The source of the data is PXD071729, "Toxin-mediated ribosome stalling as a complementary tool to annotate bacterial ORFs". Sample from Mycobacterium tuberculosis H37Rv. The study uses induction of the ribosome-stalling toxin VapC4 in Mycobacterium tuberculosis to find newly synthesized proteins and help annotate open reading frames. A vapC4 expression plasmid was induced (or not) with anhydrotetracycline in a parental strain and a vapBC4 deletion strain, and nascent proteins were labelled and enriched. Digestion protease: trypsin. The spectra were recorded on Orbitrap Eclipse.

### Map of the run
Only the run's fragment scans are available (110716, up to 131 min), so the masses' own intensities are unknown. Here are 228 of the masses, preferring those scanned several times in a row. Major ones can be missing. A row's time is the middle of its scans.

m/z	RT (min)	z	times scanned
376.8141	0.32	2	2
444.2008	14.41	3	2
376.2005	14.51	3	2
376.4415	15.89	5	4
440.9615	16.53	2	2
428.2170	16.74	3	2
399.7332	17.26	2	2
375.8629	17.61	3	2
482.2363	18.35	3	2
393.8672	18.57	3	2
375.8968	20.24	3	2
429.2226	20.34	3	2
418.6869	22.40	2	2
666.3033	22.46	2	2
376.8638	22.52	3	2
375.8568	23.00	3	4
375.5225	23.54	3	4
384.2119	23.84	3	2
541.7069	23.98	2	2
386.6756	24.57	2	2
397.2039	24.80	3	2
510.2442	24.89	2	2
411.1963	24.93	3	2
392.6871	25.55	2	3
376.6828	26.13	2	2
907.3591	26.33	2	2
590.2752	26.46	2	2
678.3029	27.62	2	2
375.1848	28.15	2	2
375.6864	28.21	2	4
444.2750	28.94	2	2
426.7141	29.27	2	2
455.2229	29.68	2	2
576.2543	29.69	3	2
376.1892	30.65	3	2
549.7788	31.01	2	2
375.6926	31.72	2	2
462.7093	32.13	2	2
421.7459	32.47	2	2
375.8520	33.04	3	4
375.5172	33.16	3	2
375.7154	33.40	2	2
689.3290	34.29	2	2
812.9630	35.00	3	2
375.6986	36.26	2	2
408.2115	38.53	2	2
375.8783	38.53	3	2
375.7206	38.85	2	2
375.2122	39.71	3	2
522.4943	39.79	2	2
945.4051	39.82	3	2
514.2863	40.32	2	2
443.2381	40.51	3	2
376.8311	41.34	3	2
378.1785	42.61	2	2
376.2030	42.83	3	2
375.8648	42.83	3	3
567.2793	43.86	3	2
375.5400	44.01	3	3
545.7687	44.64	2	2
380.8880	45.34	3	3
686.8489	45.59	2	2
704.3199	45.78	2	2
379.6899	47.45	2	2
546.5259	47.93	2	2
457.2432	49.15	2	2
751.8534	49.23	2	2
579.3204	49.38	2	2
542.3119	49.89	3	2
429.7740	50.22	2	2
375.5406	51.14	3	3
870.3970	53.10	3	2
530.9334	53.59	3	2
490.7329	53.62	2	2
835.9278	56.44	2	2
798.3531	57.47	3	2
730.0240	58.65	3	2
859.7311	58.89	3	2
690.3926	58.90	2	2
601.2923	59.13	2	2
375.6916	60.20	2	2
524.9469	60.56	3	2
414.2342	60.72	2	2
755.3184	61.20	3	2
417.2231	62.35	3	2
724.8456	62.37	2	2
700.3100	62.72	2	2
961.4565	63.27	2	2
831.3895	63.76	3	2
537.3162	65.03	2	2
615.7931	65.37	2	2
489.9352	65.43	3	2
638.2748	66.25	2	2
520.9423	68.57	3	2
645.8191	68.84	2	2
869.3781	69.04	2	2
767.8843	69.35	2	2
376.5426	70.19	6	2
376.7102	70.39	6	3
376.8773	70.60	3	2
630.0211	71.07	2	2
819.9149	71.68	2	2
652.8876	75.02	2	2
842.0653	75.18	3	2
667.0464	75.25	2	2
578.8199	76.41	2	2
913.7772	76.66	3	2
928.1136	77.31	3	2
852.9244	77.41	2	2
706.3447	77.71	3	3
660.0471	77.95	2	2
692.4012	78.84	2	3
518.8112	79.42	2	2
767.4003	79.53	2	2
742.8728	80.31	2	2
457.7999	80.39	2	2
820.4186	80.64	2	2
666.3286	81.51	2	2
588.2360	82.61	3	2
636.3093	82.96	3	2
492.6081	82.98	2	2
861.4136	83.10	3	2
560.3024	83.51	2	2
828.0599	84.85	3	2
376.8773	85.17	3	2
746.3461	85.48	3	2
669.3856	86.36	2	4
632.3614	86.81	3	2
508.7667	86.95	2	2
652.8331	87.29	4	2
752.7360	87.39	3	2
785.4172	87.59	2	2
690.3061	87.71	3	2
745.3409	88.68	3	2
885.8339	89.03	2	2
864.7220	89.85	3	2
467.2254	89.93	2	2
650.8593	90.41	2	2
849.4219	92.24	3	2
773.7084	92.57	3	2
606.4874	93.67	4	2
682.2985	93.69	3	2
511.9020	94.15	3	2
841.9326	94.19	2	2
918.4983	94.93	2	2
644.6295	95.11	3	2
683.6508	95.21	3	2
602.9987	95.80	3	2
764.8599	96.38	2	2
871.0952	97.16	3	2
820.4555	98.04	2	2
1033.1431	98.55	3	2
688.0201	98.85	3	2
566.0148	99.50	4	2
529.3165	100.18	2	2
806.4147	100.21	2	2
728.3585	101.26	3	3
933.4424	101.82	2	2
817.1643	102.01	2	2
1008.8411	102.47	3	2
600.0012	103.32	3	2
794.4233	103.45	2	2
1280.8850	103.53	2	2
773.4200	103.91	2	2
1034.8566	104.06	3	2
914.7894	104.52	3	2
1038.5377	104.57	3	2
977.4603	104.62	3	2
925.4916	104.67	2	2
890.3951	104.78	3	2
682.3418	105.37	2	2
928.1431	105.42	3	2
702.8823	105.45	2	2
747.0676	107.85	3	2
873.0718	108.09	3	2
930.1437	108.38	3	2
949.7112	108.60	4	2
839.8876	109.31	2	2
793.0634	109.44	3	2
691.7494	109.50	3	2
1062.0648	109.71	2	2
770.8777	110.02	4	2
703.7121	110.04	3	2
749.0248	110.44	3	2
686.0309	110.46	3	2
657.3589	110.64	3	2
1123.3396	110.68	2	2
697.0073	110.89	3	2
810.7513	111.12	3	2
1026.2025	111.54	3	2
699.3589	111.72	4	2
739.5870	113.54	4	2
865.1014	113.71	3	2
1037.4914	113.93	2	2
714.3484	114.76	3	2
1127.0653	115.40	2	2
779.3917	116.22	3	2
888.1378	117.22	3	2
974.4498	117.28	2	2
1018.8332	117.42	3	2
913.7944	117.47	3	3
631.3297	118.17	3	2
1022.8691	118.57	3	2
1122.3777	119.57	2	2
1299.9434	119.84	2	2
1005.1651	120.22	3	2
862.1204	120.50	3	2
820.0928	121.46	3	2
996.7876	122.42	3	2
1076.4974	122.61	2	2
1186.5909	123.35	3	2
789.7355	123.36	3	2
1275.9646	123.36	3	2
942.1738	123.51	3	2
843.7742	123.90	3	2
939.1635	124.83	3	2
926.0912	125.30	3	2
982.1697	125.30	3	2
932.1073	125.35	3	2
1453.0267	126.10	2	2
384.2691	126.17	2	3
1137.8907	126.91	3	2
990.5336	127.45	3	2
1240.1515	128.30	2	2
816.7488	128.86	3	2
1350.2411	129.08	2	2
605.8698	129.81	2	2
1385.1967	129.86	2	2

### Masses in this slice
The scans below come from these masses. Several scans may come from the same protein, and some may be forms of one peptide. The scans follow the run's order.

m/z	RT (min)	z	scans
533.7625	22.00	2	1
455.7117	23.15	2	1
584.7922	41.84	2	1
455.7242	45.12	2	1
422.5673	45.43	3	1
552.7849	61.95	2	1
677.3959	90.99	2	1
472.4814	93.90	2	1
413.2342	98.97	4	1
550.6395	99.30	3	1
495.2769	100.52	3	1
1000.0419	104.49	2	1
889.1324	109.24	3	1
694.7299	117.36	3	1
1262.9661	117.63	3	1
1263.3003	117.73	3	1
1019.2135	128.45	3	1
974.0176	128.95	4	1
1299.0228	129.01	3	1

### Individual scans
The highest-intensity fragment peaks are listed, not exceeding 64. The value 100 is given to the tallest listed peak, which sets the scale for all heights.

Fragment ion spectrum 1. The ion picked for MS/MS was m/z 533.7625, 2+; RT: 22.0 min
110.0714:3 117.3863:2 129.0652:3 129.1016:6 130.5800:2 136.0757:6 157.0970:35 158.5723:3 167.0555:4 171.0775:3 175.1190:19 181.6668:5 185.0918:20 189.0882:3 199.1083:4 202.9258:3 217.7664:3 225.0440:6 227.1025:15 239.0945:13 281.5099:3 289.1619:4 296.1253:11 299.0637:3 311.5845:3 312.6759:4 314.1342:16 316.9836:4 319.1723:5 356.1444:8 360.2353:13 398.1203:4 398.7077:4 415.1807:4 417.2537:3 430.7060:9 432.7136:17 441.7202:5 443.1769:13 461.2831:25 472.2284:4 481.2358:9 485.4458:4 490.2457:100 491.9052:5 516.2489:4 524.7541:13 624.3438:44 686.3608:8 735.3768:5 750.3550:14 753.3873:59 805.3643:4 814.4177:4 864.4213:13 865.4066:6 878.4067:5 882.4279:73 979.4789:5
Proposed sequence: SPEEYTGKR
Probability correct: 99%
From: Putative thiosulfate sulfurtransferase SseA (sseA, P9WHF7)
Ion assignments: 175.12 y1, 360.24 y3, 461.28 y4, 624.34 y5, 312.68 y5++, 753.39 y6, 882.43 y7, 441.72 y7++, 979.48 y8, 490.25 y8++, 185.09 b2, 314.13 b3, 443.18 b4, 735.38 y6-H2O, 864.42 y7-H2O, 865.41 y7-NH3, 432.71 y7-H2O++, 481.24 y8-H2O++, 296.13 b3-H2O, 157.10 a2, 415.18 a4, 524.75 p-H2O++, 199.11 internal PE-CO, 227.10 internal PE, 356.14 internal PEE, 136.08 imm. Y

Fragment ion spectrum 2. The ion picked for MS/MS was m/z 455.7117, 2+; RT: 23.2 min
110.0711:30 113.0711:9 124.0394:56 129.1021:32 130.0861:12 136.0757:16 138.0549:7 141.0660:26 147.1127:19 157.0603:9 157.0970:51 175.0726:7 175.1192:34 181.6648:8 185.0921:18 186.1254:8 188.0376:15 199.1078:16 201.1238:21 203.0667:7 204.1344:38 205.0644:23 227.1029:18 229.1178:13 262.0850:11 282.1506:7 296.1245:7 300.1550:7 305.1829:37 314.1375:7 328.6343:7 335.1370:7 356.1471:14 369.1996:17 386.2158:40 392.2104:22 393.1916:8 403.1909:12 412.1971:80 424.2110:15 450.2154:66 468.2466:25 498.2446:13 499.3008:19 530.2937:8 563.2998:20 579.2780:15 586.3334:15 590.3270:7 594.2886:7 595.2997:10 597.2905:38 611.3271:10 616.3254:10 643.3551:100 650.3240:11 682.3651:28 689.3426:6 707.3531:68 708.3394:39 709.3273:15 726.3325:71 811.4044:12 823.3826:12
Compared with scan 1, this peptide measures about 156.10 Da lighter. Shared peaks include that scan's b2 and b3. Moved by the same mass: scan 1's y3 to 204.13 (y2 here), y4 to 305.18 (y3 here), y5 to 468.25 (y4 here), y6 to 597.29 (y5 here), y7 to 726.33 (y6 here).
Proposed sequence: SPEEYTGK
Probability correct: 99%
From: Putative thiosulfate sulfurtransferase SseA (sseA, P9WHF7)
Ion assignments: 147.11 y1, 204.13 y2, 305.18 y3, 468.25 y4, 597.29 y5, 726.33 y6, 823.38 y7, 412.20 y7++, 185.09 b2, 314.14 b3, 129.10 y1-H2O, 130.09 y1-NH3, 186.13 y2-H2O, 579.28 y5-H2O, 403.19 y7-H2O++, 296.12 b3-H2O, 157.10 a2, 356.15 internal PEE, 136.08 imm. Y
Apparently also in the isolation window: GM(+15.99)GSLGAM(+15.99)R/2 at m/z 456.21, with 175.12 y1, 205.06 b2, 262.09 b3, 393.19 y3, 450.22 y4, 563.30 y5, 707.35 y7

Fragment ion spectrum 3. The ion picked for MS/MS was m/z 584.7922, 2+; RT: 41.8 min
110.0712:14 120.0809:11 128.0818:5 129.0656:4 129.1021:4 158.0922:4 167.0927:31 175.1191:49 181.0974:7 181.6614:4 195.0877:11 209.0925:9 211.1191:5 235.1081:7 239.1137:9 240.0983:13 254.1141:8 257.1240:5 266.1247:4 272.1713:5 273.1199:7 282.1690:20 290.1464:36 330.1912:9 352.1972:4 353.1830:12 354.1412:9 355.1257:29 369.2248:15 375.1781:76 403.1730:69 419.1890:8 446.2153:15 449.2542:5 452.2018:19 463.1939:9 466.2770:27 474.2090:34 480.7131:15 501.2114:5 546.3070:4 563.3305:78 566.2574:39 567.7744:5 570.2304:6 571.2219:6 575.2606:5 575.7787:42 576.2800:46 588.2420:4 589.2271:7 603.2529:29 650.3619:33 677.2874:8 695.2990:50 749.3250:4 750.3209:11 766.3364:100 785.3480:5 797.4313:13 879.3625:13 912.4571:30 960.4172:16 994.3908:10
Proposed sequence: QQDFSPPPPR
Probability correct: 99%
From: Dihydroxy-acid dehydratase (ilvD, P9WKJ5)
Ion assignments: 175.12 y1, 272.17 y2, 369.22 y3, 466.28 y4, 563.33 y5, 282.17 y5++, 650.36 y6, 797.43 y7, 912.46 y8, 257.12 b2, 158.09 y1-NH3, 352.20 y3-NH3, 449.25 y4-NH3, 546.31 y5-NH3, 239.11 b2-H2O, 240.10 b2-NH3, 354.14 b3-H2O, 355.13 b3-NH3, 501.21 b4-H2O, 588.24 b5-H2O, 589.23 b5-NH3, 576.28 p-NH3++, 120.08 imm. F

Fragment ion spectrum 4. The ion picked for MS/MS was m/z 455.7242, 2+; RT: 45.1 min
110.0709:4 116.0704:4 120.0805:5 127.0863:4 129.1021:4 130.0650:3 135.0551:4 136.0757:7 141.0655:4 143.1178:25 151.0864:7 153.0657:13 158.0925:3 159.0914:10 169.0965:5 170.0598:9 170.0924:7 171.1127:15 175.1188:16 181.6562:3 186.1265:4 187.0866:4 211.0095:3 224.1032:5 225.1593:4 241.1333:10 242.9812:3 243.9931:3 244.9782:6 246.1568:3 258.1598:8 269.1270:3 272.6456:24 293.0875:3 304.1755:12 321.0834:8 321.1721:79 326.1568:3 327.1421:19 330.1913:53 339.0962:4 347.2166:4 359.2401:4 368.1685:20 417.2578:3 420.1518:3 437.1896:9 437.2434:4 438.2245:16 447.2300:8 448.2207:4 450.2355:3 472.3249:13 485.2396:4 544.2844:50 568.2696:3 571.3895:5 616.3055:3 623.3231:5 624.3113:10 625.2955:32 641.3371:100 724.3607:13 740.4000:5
Proposed sequence: WVGETYR
Probability correct: 90%
From: Ribonuclease J (rnj, P9WGZ9)
Ion assignments: 175.12 y1, 568.27 y4, 625.30 y5, 724.36 y6, 158.09 y1-NH3, 258.16 a2, 136.08 imm. Y, 159.09 imm. W

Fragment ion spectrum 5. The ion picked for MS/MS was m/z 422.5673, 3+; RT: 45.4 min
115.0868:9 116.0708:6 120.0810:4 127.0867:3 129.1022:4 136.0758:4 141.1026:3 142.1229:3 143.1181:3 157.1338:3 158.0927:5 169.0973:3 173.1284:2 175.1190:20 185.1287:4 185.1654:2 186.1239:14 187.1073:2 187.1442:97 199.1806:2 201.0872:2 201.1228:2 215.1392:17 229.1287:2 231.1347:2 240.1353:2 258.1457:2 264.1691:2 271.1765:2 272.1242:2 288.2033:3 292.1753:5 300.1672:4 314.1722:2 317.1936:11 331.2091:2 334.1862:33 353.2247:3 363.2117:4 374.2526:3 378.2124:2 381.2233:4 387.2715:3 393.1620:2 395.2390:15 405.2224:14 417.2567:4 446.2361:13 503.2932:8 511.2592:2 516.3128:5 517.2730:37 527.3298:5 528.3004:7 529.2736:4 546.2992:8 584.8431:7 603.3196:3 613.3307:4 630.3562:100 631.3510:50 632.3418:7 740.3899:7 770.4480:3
Proposed sequence: unassigned

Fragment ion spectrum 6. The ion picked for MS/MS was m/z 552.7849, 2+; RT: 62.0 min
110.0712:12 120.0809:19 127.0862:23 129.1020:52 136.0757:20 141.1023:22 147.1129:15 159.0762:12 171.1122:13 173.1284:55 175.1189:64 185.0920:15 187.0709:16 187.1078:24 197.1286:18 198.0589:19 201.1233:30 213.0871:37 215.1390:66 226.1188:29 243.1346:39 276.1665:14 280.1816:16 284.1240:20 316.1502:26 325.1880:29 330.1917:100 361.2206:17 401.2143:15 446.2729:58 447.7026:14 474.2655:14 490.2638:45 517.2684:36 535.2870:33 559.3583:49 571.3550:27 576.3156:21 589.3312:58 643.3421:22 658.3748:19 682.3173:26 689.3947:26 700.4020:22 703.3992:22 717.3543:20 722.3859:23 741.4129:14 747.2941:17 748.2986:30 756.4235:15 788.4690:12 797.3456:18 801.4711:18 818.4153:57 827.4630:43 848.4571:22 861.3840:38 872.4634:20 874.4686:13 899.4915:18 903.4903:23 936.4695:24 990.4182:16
Proposed sequence: APDVSIM(+15.99)IDK
Probability correct: 90%
From: 4-diphosphocytidyl-2-C-methyl-D-erythritol kinase (ispE, P9WKG7)
Ion assignments: 147.11 y1, 722.39 y6, 936.47 y8, 517.27 y9++, 284.12 b3, 129.10 y1-H2O, 658.37 y6-CH4SO, 141.10 a2
Apparently also in the isolation window: MM(+15.99)ALLEPER/2 at m/z 553.27, with 175.12 y1, 401.21 y3, 643.34 y5, 756.42 y6, 827.46 y7

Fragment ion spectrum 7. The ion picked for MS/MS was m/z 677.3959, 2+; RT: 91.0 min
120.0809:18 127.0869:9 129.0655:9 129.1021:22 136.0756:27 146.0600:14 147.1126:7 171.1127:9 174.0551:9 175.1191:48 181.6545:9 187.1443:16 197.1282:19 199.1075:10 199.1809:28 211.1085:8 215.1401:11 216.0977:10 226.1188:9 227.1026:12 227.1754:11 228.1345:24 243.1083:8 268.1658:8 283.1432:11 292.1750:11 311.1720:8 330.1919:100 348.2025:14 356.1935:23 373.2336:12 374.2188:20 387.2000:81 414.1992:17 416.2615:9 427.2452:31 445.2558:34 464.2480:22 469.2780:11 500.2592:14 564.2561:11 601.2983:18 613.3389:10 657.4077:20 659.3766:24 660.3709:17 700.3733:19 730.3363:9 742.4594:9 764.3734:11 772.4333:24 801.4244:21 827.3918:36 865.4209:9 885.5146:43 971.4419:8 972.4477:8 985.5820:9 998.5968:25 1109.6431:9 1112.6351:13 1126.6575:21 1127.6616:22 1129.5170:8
Proposed sequence: VQQIIDAAVALGR
Probability correct: 99%
From: Ribonuclease J (rnj, P9WGZ9)
Ion assignments: 175.12 y1, 416.26 y4, 657.41 y7, 772.43 y8, 885.51 y9, 998.60 y10, 1126.66 y11, 228.13 b2, 356.19 b3, 469.28 b4, 211.11 b2-NH3, 1127.66 y11 isotope

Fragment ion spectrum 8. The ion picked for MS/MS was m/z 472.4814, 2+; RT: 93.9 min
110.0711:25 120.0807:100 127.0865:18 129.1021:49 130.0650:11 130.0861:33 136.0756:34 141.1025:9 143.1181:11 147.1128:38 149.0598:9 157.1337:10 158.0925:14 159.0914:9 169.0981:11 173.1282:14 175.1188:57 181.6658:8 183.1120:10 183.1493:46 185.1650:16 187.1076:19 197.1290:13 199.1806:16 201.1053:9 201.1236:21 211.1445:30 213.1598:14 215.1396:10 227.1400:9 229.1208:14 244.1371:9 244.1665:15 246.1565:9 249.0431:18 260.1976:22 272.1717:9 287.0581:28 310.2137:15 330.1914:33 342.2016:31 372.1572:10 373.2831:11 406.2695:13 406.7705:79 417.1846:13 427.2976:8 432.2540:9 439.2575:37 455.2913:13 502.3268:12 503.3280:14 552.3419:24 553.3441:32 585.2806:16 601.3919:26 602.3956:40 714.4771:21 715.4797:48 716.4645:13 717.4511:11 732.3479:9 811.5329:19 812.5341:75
Proposed sequence: unidentified
A peptide near this m/z would explain some peaks: MPLVEIIK/2 at m/z 471.79, with 147.11 y1, 260.20 y2, 373.28 y3, 502.33 y4, 601.39 y5, 714.48 y6, 811.53 y7

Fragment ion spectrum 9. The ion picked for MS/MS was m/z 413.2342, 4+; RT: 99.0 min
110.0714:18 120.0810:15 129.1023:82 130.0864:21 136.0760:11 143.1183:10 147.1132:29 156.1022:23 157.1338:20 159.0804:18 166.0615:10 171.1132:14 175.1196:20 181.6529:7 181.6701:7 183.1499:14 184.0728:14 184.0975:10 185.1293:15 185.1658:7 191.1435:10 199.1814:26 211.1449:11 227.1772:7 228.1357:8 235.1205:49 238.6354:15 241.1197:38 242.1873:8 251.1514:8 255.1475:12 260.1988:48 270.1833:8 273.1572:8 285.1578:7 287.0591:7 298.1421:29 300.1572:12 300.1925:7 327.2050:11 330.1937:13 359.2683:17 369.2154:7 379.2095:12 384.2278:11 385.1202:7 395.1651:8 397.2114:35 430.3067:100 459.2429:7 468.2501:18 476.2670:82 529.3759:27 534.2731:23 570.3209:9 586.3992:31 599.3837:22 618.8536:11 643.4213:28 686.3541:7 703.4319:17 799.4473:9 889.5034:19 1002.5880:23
Proposed sequence: IGSGVPHLADVKPFGR
Probability correct: 99%
From: Dihydroxy-acid dehydratase (ilvD, P9WKJ5)
Ion assignments: 175.12 y1, 379.21 y3, 476.27 y4, 238.64 y4++, 703.43 y6, 889.50 y8, 1002.59 y9, 570.32 y10++, 618.85 y11++, 171.11 b2, 459.24 y4-NH3, 143.12 a2, 300.16 internal LAD, 534.27 internal PHLAD, 110.07 imm. H, 120.08 imm. F

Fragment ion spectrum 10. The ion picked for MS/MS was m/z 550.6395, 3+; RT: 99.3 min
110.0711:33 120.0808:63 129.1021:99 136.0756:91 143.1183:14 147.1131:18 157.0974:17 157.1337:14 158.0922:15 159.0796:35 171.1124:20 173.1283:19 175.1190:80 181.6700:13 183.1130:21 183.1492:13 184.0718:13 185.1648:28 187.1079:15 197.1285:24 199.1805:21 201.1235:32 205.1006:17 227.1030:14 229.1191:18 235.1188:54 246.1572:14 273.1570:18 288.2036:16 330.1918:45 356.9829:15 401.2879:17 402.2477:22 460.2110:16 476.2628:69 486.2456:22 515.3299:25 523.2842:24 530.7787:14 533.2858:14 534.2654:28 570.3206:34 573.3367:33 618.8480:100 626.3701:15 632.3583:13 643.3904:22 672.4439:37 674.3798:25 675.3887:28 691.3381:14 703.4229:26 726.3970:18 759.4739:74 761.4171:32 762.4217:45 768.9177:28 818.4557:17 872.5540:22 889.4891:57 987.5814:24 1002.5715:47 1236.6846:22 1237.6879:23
The same neutral mass as scan 9, in a different charge state and at about the same time. Shared peaks include scan 9's b2, y1, y4, y6, y8, y9, y10++ and y11++.
Proposed sequence: IGSGVPHLADVKPFGR
Probability correct: 90%
From: Dihydroxy-acid dehydratase (ilvD, P9WKJ5)
Ion assignments: 175.12 y1, 476.26 y4, 703.42 y6, 818.46 y7, 889.49 y8, 1002.57 y9, 570.32 y10++, 1236.68 y11, 618.85 y11++, 768.92 y15++, 171.11 b2, 158.09 y1-NH3, 143.12 a2, 534.27 internal PHLAD, 110.07 imm. H, 120.08 imm. F, 1237.69 y11 isotope

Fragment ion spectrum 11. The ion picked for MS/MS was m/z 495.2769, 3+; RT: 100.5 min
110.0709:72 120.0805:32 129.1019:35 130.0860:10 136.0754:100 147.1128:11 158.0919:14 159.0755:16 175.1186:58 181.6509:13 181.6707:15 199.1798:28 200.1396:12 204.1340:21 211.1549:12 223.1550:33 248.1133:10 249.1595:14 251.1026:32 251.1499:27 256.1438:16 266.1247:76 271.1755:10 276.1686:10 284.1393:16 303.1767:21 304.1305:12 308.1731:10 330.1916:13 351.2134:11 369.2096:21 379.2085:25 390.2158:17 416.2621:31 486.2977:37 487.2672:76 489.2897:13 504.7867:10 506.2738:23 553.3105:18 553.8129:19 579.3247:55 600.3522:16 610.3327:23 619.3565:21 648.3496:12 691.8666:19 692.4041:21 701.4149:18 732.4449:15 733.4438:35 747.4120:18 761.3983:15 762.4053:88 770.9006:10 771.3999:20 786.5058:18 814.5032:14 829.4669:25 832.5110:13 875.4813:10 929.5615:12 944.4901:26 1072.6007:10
Proposed sequence: AGHIPTAVHIPWGK
Probability correct: 99%
From: Putative thiosulfate sulfurtransferase SseA (sseA, P9WHF7)
Ion assignments: 147.11 y1, 204.13 y2, 390.22 y3, 487.27 y4, 600.35 y5, 369.21 y6++, 504.79 y9++, 553.31 y10++, 266.12 b3, 379.21 b4, 648.35 b7, 747.41 b8, 129.10 y1-H2O, 130.09 y1-NH3, 248.11 b3-H2O, 351.21 a4, 308.17 internal GHI, 506.27 internal PTAVH, 619.36 internal PTAVHI, 110.07 imm. H, 553.81 y10++ isotope
Apparently also in the isolation window: TGDYGTYFKDHLYIAGR/4 at m/z 494.99, with 159.08 b2, 175.12 y1, 303.18 y3, 416.26 y4, 579.32 y5, 829.47 y7, 944.49 y8

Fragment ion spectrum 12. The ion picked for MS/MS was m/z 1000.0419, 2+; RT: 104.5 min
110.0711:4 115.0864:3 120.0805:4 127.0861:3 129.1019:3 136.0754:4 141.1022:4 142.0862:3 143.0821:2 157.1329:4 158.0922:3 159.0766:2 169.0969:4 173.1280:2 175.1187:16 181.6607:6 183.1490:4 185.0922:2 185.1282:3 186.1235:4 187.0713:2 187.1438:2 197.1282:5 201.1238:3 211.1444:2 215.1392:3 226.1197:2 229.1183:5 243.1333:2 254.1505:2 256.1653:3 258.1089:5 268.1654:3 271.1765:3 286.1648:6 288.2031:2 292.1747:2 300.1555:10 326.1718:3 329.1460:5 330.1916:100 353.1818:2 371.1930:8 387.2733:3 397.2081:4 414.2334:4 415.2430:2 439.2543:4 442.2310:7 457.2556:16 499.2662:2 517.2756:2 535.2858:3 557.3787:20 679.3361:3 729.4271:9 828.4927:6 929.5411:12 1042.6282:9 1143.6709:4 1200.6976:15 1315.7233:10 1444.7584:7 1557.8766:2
Proposed sequence: AALDALEDGTITVGDAVVIR
Probability correct: 99%
From: Dihydroxy-acid dehydratase (ilvD, P9WKJ5)
Ion assignments: 175.12 y1, 288.20 y2, 387.27 y3, 557.38 y5, 729.43 y7, 828.49 y8, 929.54 y9, 1042.63 y10, 1143.67 y11, 1200.70 y12, 1315.72 y13, 1444.76 y14, 143.08 b2, 256.17 b3, 371.19 b4, 442.23 b5, 158.09 y1-NH3, 271.18 y2-NH3, 353.18 b4-H2O, 115.09 a2, 414.23 a5, 300.16 internal ALD

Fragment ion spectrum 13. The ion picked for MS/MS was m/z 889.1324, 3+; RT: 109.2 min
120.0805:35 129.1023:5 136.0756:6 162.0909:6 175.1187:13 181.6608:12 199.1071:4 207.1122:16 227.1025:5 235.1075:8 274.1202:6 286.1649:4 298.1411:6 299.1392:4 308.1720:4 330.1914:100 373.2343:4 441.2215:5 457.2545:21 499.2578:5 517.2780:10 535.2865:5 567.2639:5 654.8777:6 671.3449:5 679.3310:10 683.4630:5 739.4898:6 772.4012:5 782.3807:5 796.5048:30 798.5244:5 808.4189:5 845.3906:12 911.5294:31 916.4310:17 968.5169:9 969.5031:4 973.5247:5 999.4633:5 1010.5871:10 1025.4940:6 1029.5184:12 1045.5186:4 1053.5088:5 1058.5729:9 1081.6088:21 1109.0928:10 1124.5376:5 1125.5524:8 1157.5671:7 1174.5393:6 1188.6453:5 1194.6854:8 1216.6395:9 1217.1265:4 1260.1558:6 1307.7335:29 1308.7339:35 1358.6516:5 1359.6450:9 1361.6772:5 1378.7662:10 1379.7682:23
Proposed sequence: FSGGTTGLC(+57.02)VGHIAPEAVDGGPIALLR
Probability correct: 90%
From: Dihydroxy-acid dehydratase (ilvD, P9WKJ5)
Ion assignments: 175.12 y1, 739.49 y7, 796.50 y8, 911.53 y9, 1307.73 y13, 1378.77 y14, 235.11 b2, 1174.54 b12, 1358.65 b14, 274.12 b3-H2O, 207.11 a2, 298.14 internal APE, 308.17 internal GHI, 120.08 imm. F, 1308.73 y13 isotope
Apparently also in the isolation window: IAVSYHTPVILLSDGAIANGSEPWR/3 at m/z 889.47, with 772.40 b7, 845.39 y7, 916.43 y8, 968.52 b9, 1081.61 b10, 1157.57 y11, 1194.69 b11

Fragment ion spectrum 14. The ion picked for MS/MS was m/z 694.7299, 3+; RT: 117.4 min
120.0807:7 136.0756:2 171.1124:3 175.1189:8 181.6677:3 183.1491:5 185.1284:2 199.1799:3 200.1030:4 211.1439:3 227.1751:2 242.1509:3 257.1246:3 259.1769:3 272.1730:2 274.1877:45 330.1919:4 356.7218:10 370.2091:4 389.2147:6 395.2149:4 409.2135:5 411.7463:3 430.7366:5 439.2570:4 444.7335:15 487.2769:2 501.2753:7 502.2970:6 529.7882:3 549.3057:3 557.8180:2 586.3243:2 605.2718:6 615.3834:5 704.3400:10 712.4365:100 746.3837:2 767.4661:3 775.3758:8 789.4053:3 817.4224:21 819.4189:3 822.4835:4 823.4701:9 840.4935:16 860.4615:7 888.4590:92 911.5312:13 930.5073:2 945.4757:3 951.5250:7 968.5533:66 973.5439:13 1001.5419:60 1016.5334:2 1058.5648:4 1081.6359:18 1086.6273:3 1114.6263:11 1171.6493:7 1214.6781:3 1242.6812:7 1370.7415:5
Proposed sequence: AFRDDVLAILGAQPLIDVR
Probability correct: 99%
From: Putative thiosulfate sulfurtransferase SseA (sseA, P9WHF7)
Ion assignments: 175.12 y1, 274.19 y2, 389.21 y3, 502.30 y4, 615.38 y5, 712.44 y6, 356.72 y6++, 840.49 y7, 911.53 y8, 968.55 y9, 1081.64 y10, 605.27 b5, 704.34 b6, 817.42 b7, 409.21 b7++, 888.46 b8, 444.73 b8++, 1001.54 b9, 501.28 b9++, 1114.63 b10, 557.82 b10++, 1171.65 b11, 586.32 b11++, 1242.68 b12, 1370.74 b13, 822.48 y7-H2O, 823.47 y7-NH3, 411.75 y7-H2O++, 951.53 y9-NH3, 549.31 b10-NH3++, 860.46 a8, 973.54 a9, 1086.63 a10, 171.11 internal LG, 183.15 internal PL-CO, 185.13 internal LA, 199.18 internal IL-CO, 200.10 internal AQ, 211.14 internal PL, 227.18 internal IL, 242.15 internal LGA, 257.12 internal GAQ, 370.21 internal LGAQ, 439.26 internal PLID, 120.08 imm. F

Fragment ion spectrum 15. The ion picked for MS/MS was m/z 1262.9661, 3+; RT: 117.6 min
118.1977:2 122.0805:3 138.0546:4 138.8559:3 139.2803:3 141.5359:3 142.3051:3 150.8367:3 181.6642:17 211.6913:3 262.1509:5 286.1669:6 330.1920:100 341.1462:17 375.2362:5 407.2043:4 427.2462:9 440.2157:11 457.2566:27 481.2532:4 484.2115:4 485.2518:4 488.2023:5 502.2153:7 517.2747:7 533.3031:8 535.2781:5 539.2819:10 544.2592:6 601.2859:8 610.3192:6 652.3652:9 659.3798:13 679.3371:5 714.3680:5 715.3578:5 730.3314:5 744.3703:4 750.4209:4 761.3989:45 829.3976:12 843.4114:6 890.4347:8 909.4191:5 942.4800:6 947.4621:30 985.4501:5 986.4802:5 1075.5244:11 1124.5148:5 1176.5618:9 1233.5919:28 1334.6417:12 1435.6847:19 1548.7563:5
Proposed sequence: VADSDLIDIAAAETMAPDQVVLITTGTQGEPMSALSR
Probability correct: 90%
From: Ribonuclease J (rnj, P9WGZ9)
Ion assignments: 262.15 y2, 375.24 y3, 533.30 y5, 761.40 y7, 890.43 y8, 947.46 y9, 1075.52 y10, 1176.56 y11, 1233.59 y12, 1334.64 y13, 1435.68 y14, 1548.76 y15, 488.20 b5, 601.29 b6, 714.37 b7, 829.40 b8, 942.48 b9, 744.37 y7-NH3, 341.15 internal PDQ, 440.22 internal PDQV, 539.28 internal PDQVV, 652.37 internal PDQVVL

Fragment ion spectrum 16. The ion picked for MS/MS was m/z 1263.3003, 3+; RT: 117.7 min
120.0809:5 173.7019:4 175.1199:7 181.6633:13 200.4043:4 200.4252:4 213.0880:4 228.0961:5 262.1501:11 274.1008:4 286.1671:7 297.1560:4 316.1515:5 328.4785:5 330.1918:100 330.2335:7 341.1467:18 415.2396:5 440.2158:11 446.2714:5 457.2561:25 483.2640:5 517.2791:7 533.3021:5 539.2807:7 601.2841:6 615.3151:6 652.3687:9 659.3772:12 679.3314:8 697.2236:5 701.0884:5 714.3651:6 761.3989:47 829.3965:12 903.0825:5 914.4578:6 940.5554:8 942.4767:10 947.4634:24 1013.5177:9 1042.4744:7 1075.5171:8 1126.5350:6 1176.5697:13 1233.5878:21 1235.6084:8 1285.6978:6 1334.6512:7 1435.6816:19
Proposed sequence: VADSDLIDIAAAETMAPDQVVLITTGTQGEPMSALSR with an M+1 precursor
Probability correct: 90%
From: Ribonuclease J (rnj, P9WGZ9)
Ion assignments: 175.12 y1, 262.15 y2, 446.27 y4, 533.30 y5, 761.40 y7, 947.46 y9, 1075.52 y10, 1176.57 y11, 1233.59 y12, 1334.65 y13, 1435.68 y14, 601.28 b6, 714.37 b7, 829.40 b8, 942.48 b9, 1013.52 b10, 274.10 internal ADS, 316.15 internal SDL, 341.15 internal PDQ, 440.22 internal PDQV, 539.28 internal PDQVV, 652.37 internal PDQVVL

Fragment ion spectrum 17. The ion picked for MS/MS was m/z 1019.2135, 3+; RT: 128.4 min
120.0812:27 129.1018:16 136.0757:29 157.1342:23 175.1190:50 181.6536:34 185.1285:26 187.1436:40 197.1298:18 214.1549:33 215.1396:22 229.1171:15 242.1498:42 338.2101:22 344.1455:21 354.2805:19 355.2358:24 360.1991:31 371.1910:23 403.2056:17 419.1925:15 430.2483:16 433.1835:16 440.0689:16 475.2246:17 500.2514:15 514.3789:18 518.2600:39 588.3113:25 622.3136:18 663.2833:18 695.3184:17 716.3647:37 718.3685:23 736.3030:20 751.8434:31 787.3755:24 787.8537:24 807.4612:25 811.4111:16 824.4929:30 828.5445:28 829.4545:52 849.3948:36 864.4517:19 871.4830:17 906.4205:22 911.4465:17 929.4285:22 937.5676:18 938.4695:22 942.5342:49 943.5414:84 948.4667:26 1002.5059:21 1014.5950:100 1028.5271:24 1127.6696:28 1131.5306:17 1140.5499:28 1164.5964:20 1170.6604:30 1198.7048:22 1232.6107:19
Proposed sequence: VAEAFPAN(+0.98)GATADTNAAVLAALGEGVSALLIR with an M+1 precursor
Probability correct: 80%
Other contenders: something else (prob. 20%)
From: Probable methylmalonyl-CoA mutase small subunit (mutA, P9WJK7), if the peptide is right
Ion assignments: 175.12 y1, 514.38 y4, 828.54 y8, 1014.60 y10, 1127.67 y11, 1198.70 y12, 371.19 b4, 518.26 b5, 929.43 b10, 500.25 b5-H2O, 242.15 internal AAV, 355.24 internal AAVL, 419.19 internal AEAF, 120.08 imm. F

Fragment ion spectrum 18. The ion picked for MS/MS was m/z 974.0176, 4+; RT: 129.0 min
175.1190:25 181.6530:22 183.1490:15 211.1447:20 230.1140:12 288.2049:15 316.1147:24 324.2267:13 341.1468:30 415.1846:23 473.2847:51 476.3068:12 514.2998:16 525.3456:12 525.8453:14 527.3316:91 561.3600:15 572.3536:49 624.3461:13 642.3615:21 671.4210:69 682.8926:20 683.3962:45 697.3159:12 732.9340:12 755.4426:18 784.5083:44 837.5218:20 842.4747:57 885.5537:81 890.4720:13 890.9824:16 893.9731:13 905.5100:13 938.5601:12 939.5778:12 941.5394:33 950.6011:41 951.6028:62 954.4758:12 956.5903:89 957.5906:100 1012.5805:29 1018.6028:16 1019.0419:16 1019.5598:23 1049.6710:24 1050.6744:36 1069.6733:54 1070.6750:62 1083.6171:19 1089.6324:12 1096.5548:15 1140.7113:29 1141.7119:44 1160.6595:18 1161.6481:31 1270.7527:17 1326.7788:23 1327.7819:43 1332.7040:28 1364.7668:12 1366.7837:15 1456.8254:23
Proposed sequence: LGEPGPVLAALAAGDPDQLAPLLGNEMQAAAVSLDPALAR
Probability correct: 90%
From: 4-diphosphocytidyl-2-C-methyl-D-erythritol kinase (ispE, P9WKG7)
Ion assignments: 175.12 y1, 527.33 y5, 642.36 y6, 755.44 y7, 842.47 y8, 941.54 y9, 1012.58 y10, 1083.62 y11, 1019.04 y20++, 905.51 b10, 1018.60 b11, 1089.63 b12, 1160.66 b13, 624.35 y6-H2O, 324.23 internal PLL, 341.15 internal PDQ
Apparently also in the isolation window: VAGTGKPLLIVAEDVEGEALATLVVNAIR/3 at m/z 973.56, with 288.20 y2, 473.28 y4, 514.30 b6, 572.35 y5, 671.42 y6, 784.51 y7, 837.52 b9, 885.55 y8, 950.60 b10, 956.59 y9, 1049.67 b11, 1069.67 y10, 1140.71 y11, 1326.78 y13

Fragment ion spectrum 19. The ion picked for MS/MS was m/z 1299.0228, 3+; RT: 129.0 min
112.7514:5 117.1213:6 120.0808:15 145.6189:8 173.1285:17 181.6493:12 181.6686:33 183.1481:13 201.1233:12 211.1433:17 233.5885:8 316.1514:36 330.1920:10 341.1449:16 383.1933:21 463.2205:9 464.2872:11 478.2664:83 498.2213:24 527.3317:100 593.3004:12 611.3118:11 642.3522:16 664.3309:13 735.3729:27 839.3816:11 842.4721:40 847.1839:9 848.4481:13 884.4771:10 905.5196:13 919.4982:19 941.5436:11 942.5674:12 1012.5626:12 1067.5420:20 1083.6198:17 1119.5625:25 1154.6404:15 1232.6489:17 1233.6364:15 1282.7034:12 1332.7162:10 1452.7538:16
Proposed sequence: LGEPGPVLAALAAGDPDQLAPLLGNEMQAAAVSLDPALAR with an M+2 precursor
Probability correct: 85%
Other contenders: something else (prob. 15%)
From: 4-diphosphocytidyl-2-C-methyl-D-erythritol kinase (ispE, P9WKG7)
Ion assignments: 527.33 y5, 642.35 y6, 842.47 y8, 941.54 y9, 1012.56 y10, 1083.62 y11, 1154.64 y12, 1282.70 y13, 1232.65 y24++, 905.52 b10, 1332.72 b15, 316.15 internal SLD, 341.14 internal PDQ, 464.29 internal PGPVL

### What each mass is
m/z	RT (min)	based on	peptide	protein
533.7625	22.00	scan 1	SPEEYTGKR	sseA
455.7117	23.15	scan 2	SPEEYTGK	sseA
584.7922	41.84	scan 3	QQDFSPPPPR	ilvD
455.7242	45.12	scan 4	WVGETYR	rnj
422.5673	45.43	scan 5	not assigned	-
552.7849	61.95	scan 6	APDVSIM(+15.99)IDK	ispE
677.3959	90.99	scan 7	VQQIIDAAVALGR	rnj
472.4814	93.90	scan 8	not assigned	-
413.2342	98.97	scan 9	IGSGVPHLADVKPFGR	ilvD
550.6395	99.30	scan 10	IGSGVPHLADVKPFGR	ilvD
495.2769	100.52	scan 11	AGHIPTAVHIPWGK	sseA
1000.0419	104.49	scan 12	AALDALEDGTITVGDAVVIR	ilvD
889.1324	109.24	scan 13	FSGGTTGLC(+57.02)VGHIAPEAVDGGPIALLR	ilvD
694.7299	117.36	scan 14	AFRDDVLAILGAQPLIDVR	sseA
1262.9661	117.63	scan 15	VADSDLIDIAAAETMAPDQVVLITTGTQGEPMSALSR	rnj
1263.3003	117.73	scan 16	VADSDLIDIAAAETMAPDQVVLITTGTQGEPMSALSR with an M+1 precursor	rnj
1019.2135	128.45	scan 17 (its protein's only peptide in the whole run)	VAEAFPAN(+0.98)GATADTNAAVLAALGEGVSALLIR with an M+1 precursor (uncertain)	mutA, if the peptide is right (rests on one peptide)
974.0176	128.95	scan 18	LGEPGPVLAALAAGDPDQLAPLLGNEMQAAAVSLDPALAR	ispE
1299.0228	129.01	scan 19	LGEPGPVLAALAAGDPDQLAPLLGNEMQAAAVSLDPALAR with an M+2 precursor	ispE

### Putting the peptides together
- Scans 1, 2, 11 and 14: 4 peptides of Putative thiosulfate sulfurtransferase SseA (sseA, P9WHF7). These scans cover residues 160-187 and 201-214 of its 297 residues.
- Scans 3, 9, 10, 12 and 13: 4 peptides of Dihydroxy-acid dehydratase (ilvD, P9WKJ5). These scans cover residues 316-331, 434-453, 490-516 and 543-552 of its 575 residues.
- Scans 4, 7, 15 and 16: 3 peptides of Ribonuclease J (rnj, P9WGZ9). These scans cover residues 245-257, 281-317 and 540-546 of its 558 residues.
- Scans 6, 18 and 19: 2 peptides of 4-diphosphocytidyl-2-C-methyl-D-erythritol kinase (ispE, P9WKG7). These scans cover residues 98-107 and 212-251 of its 318 residues.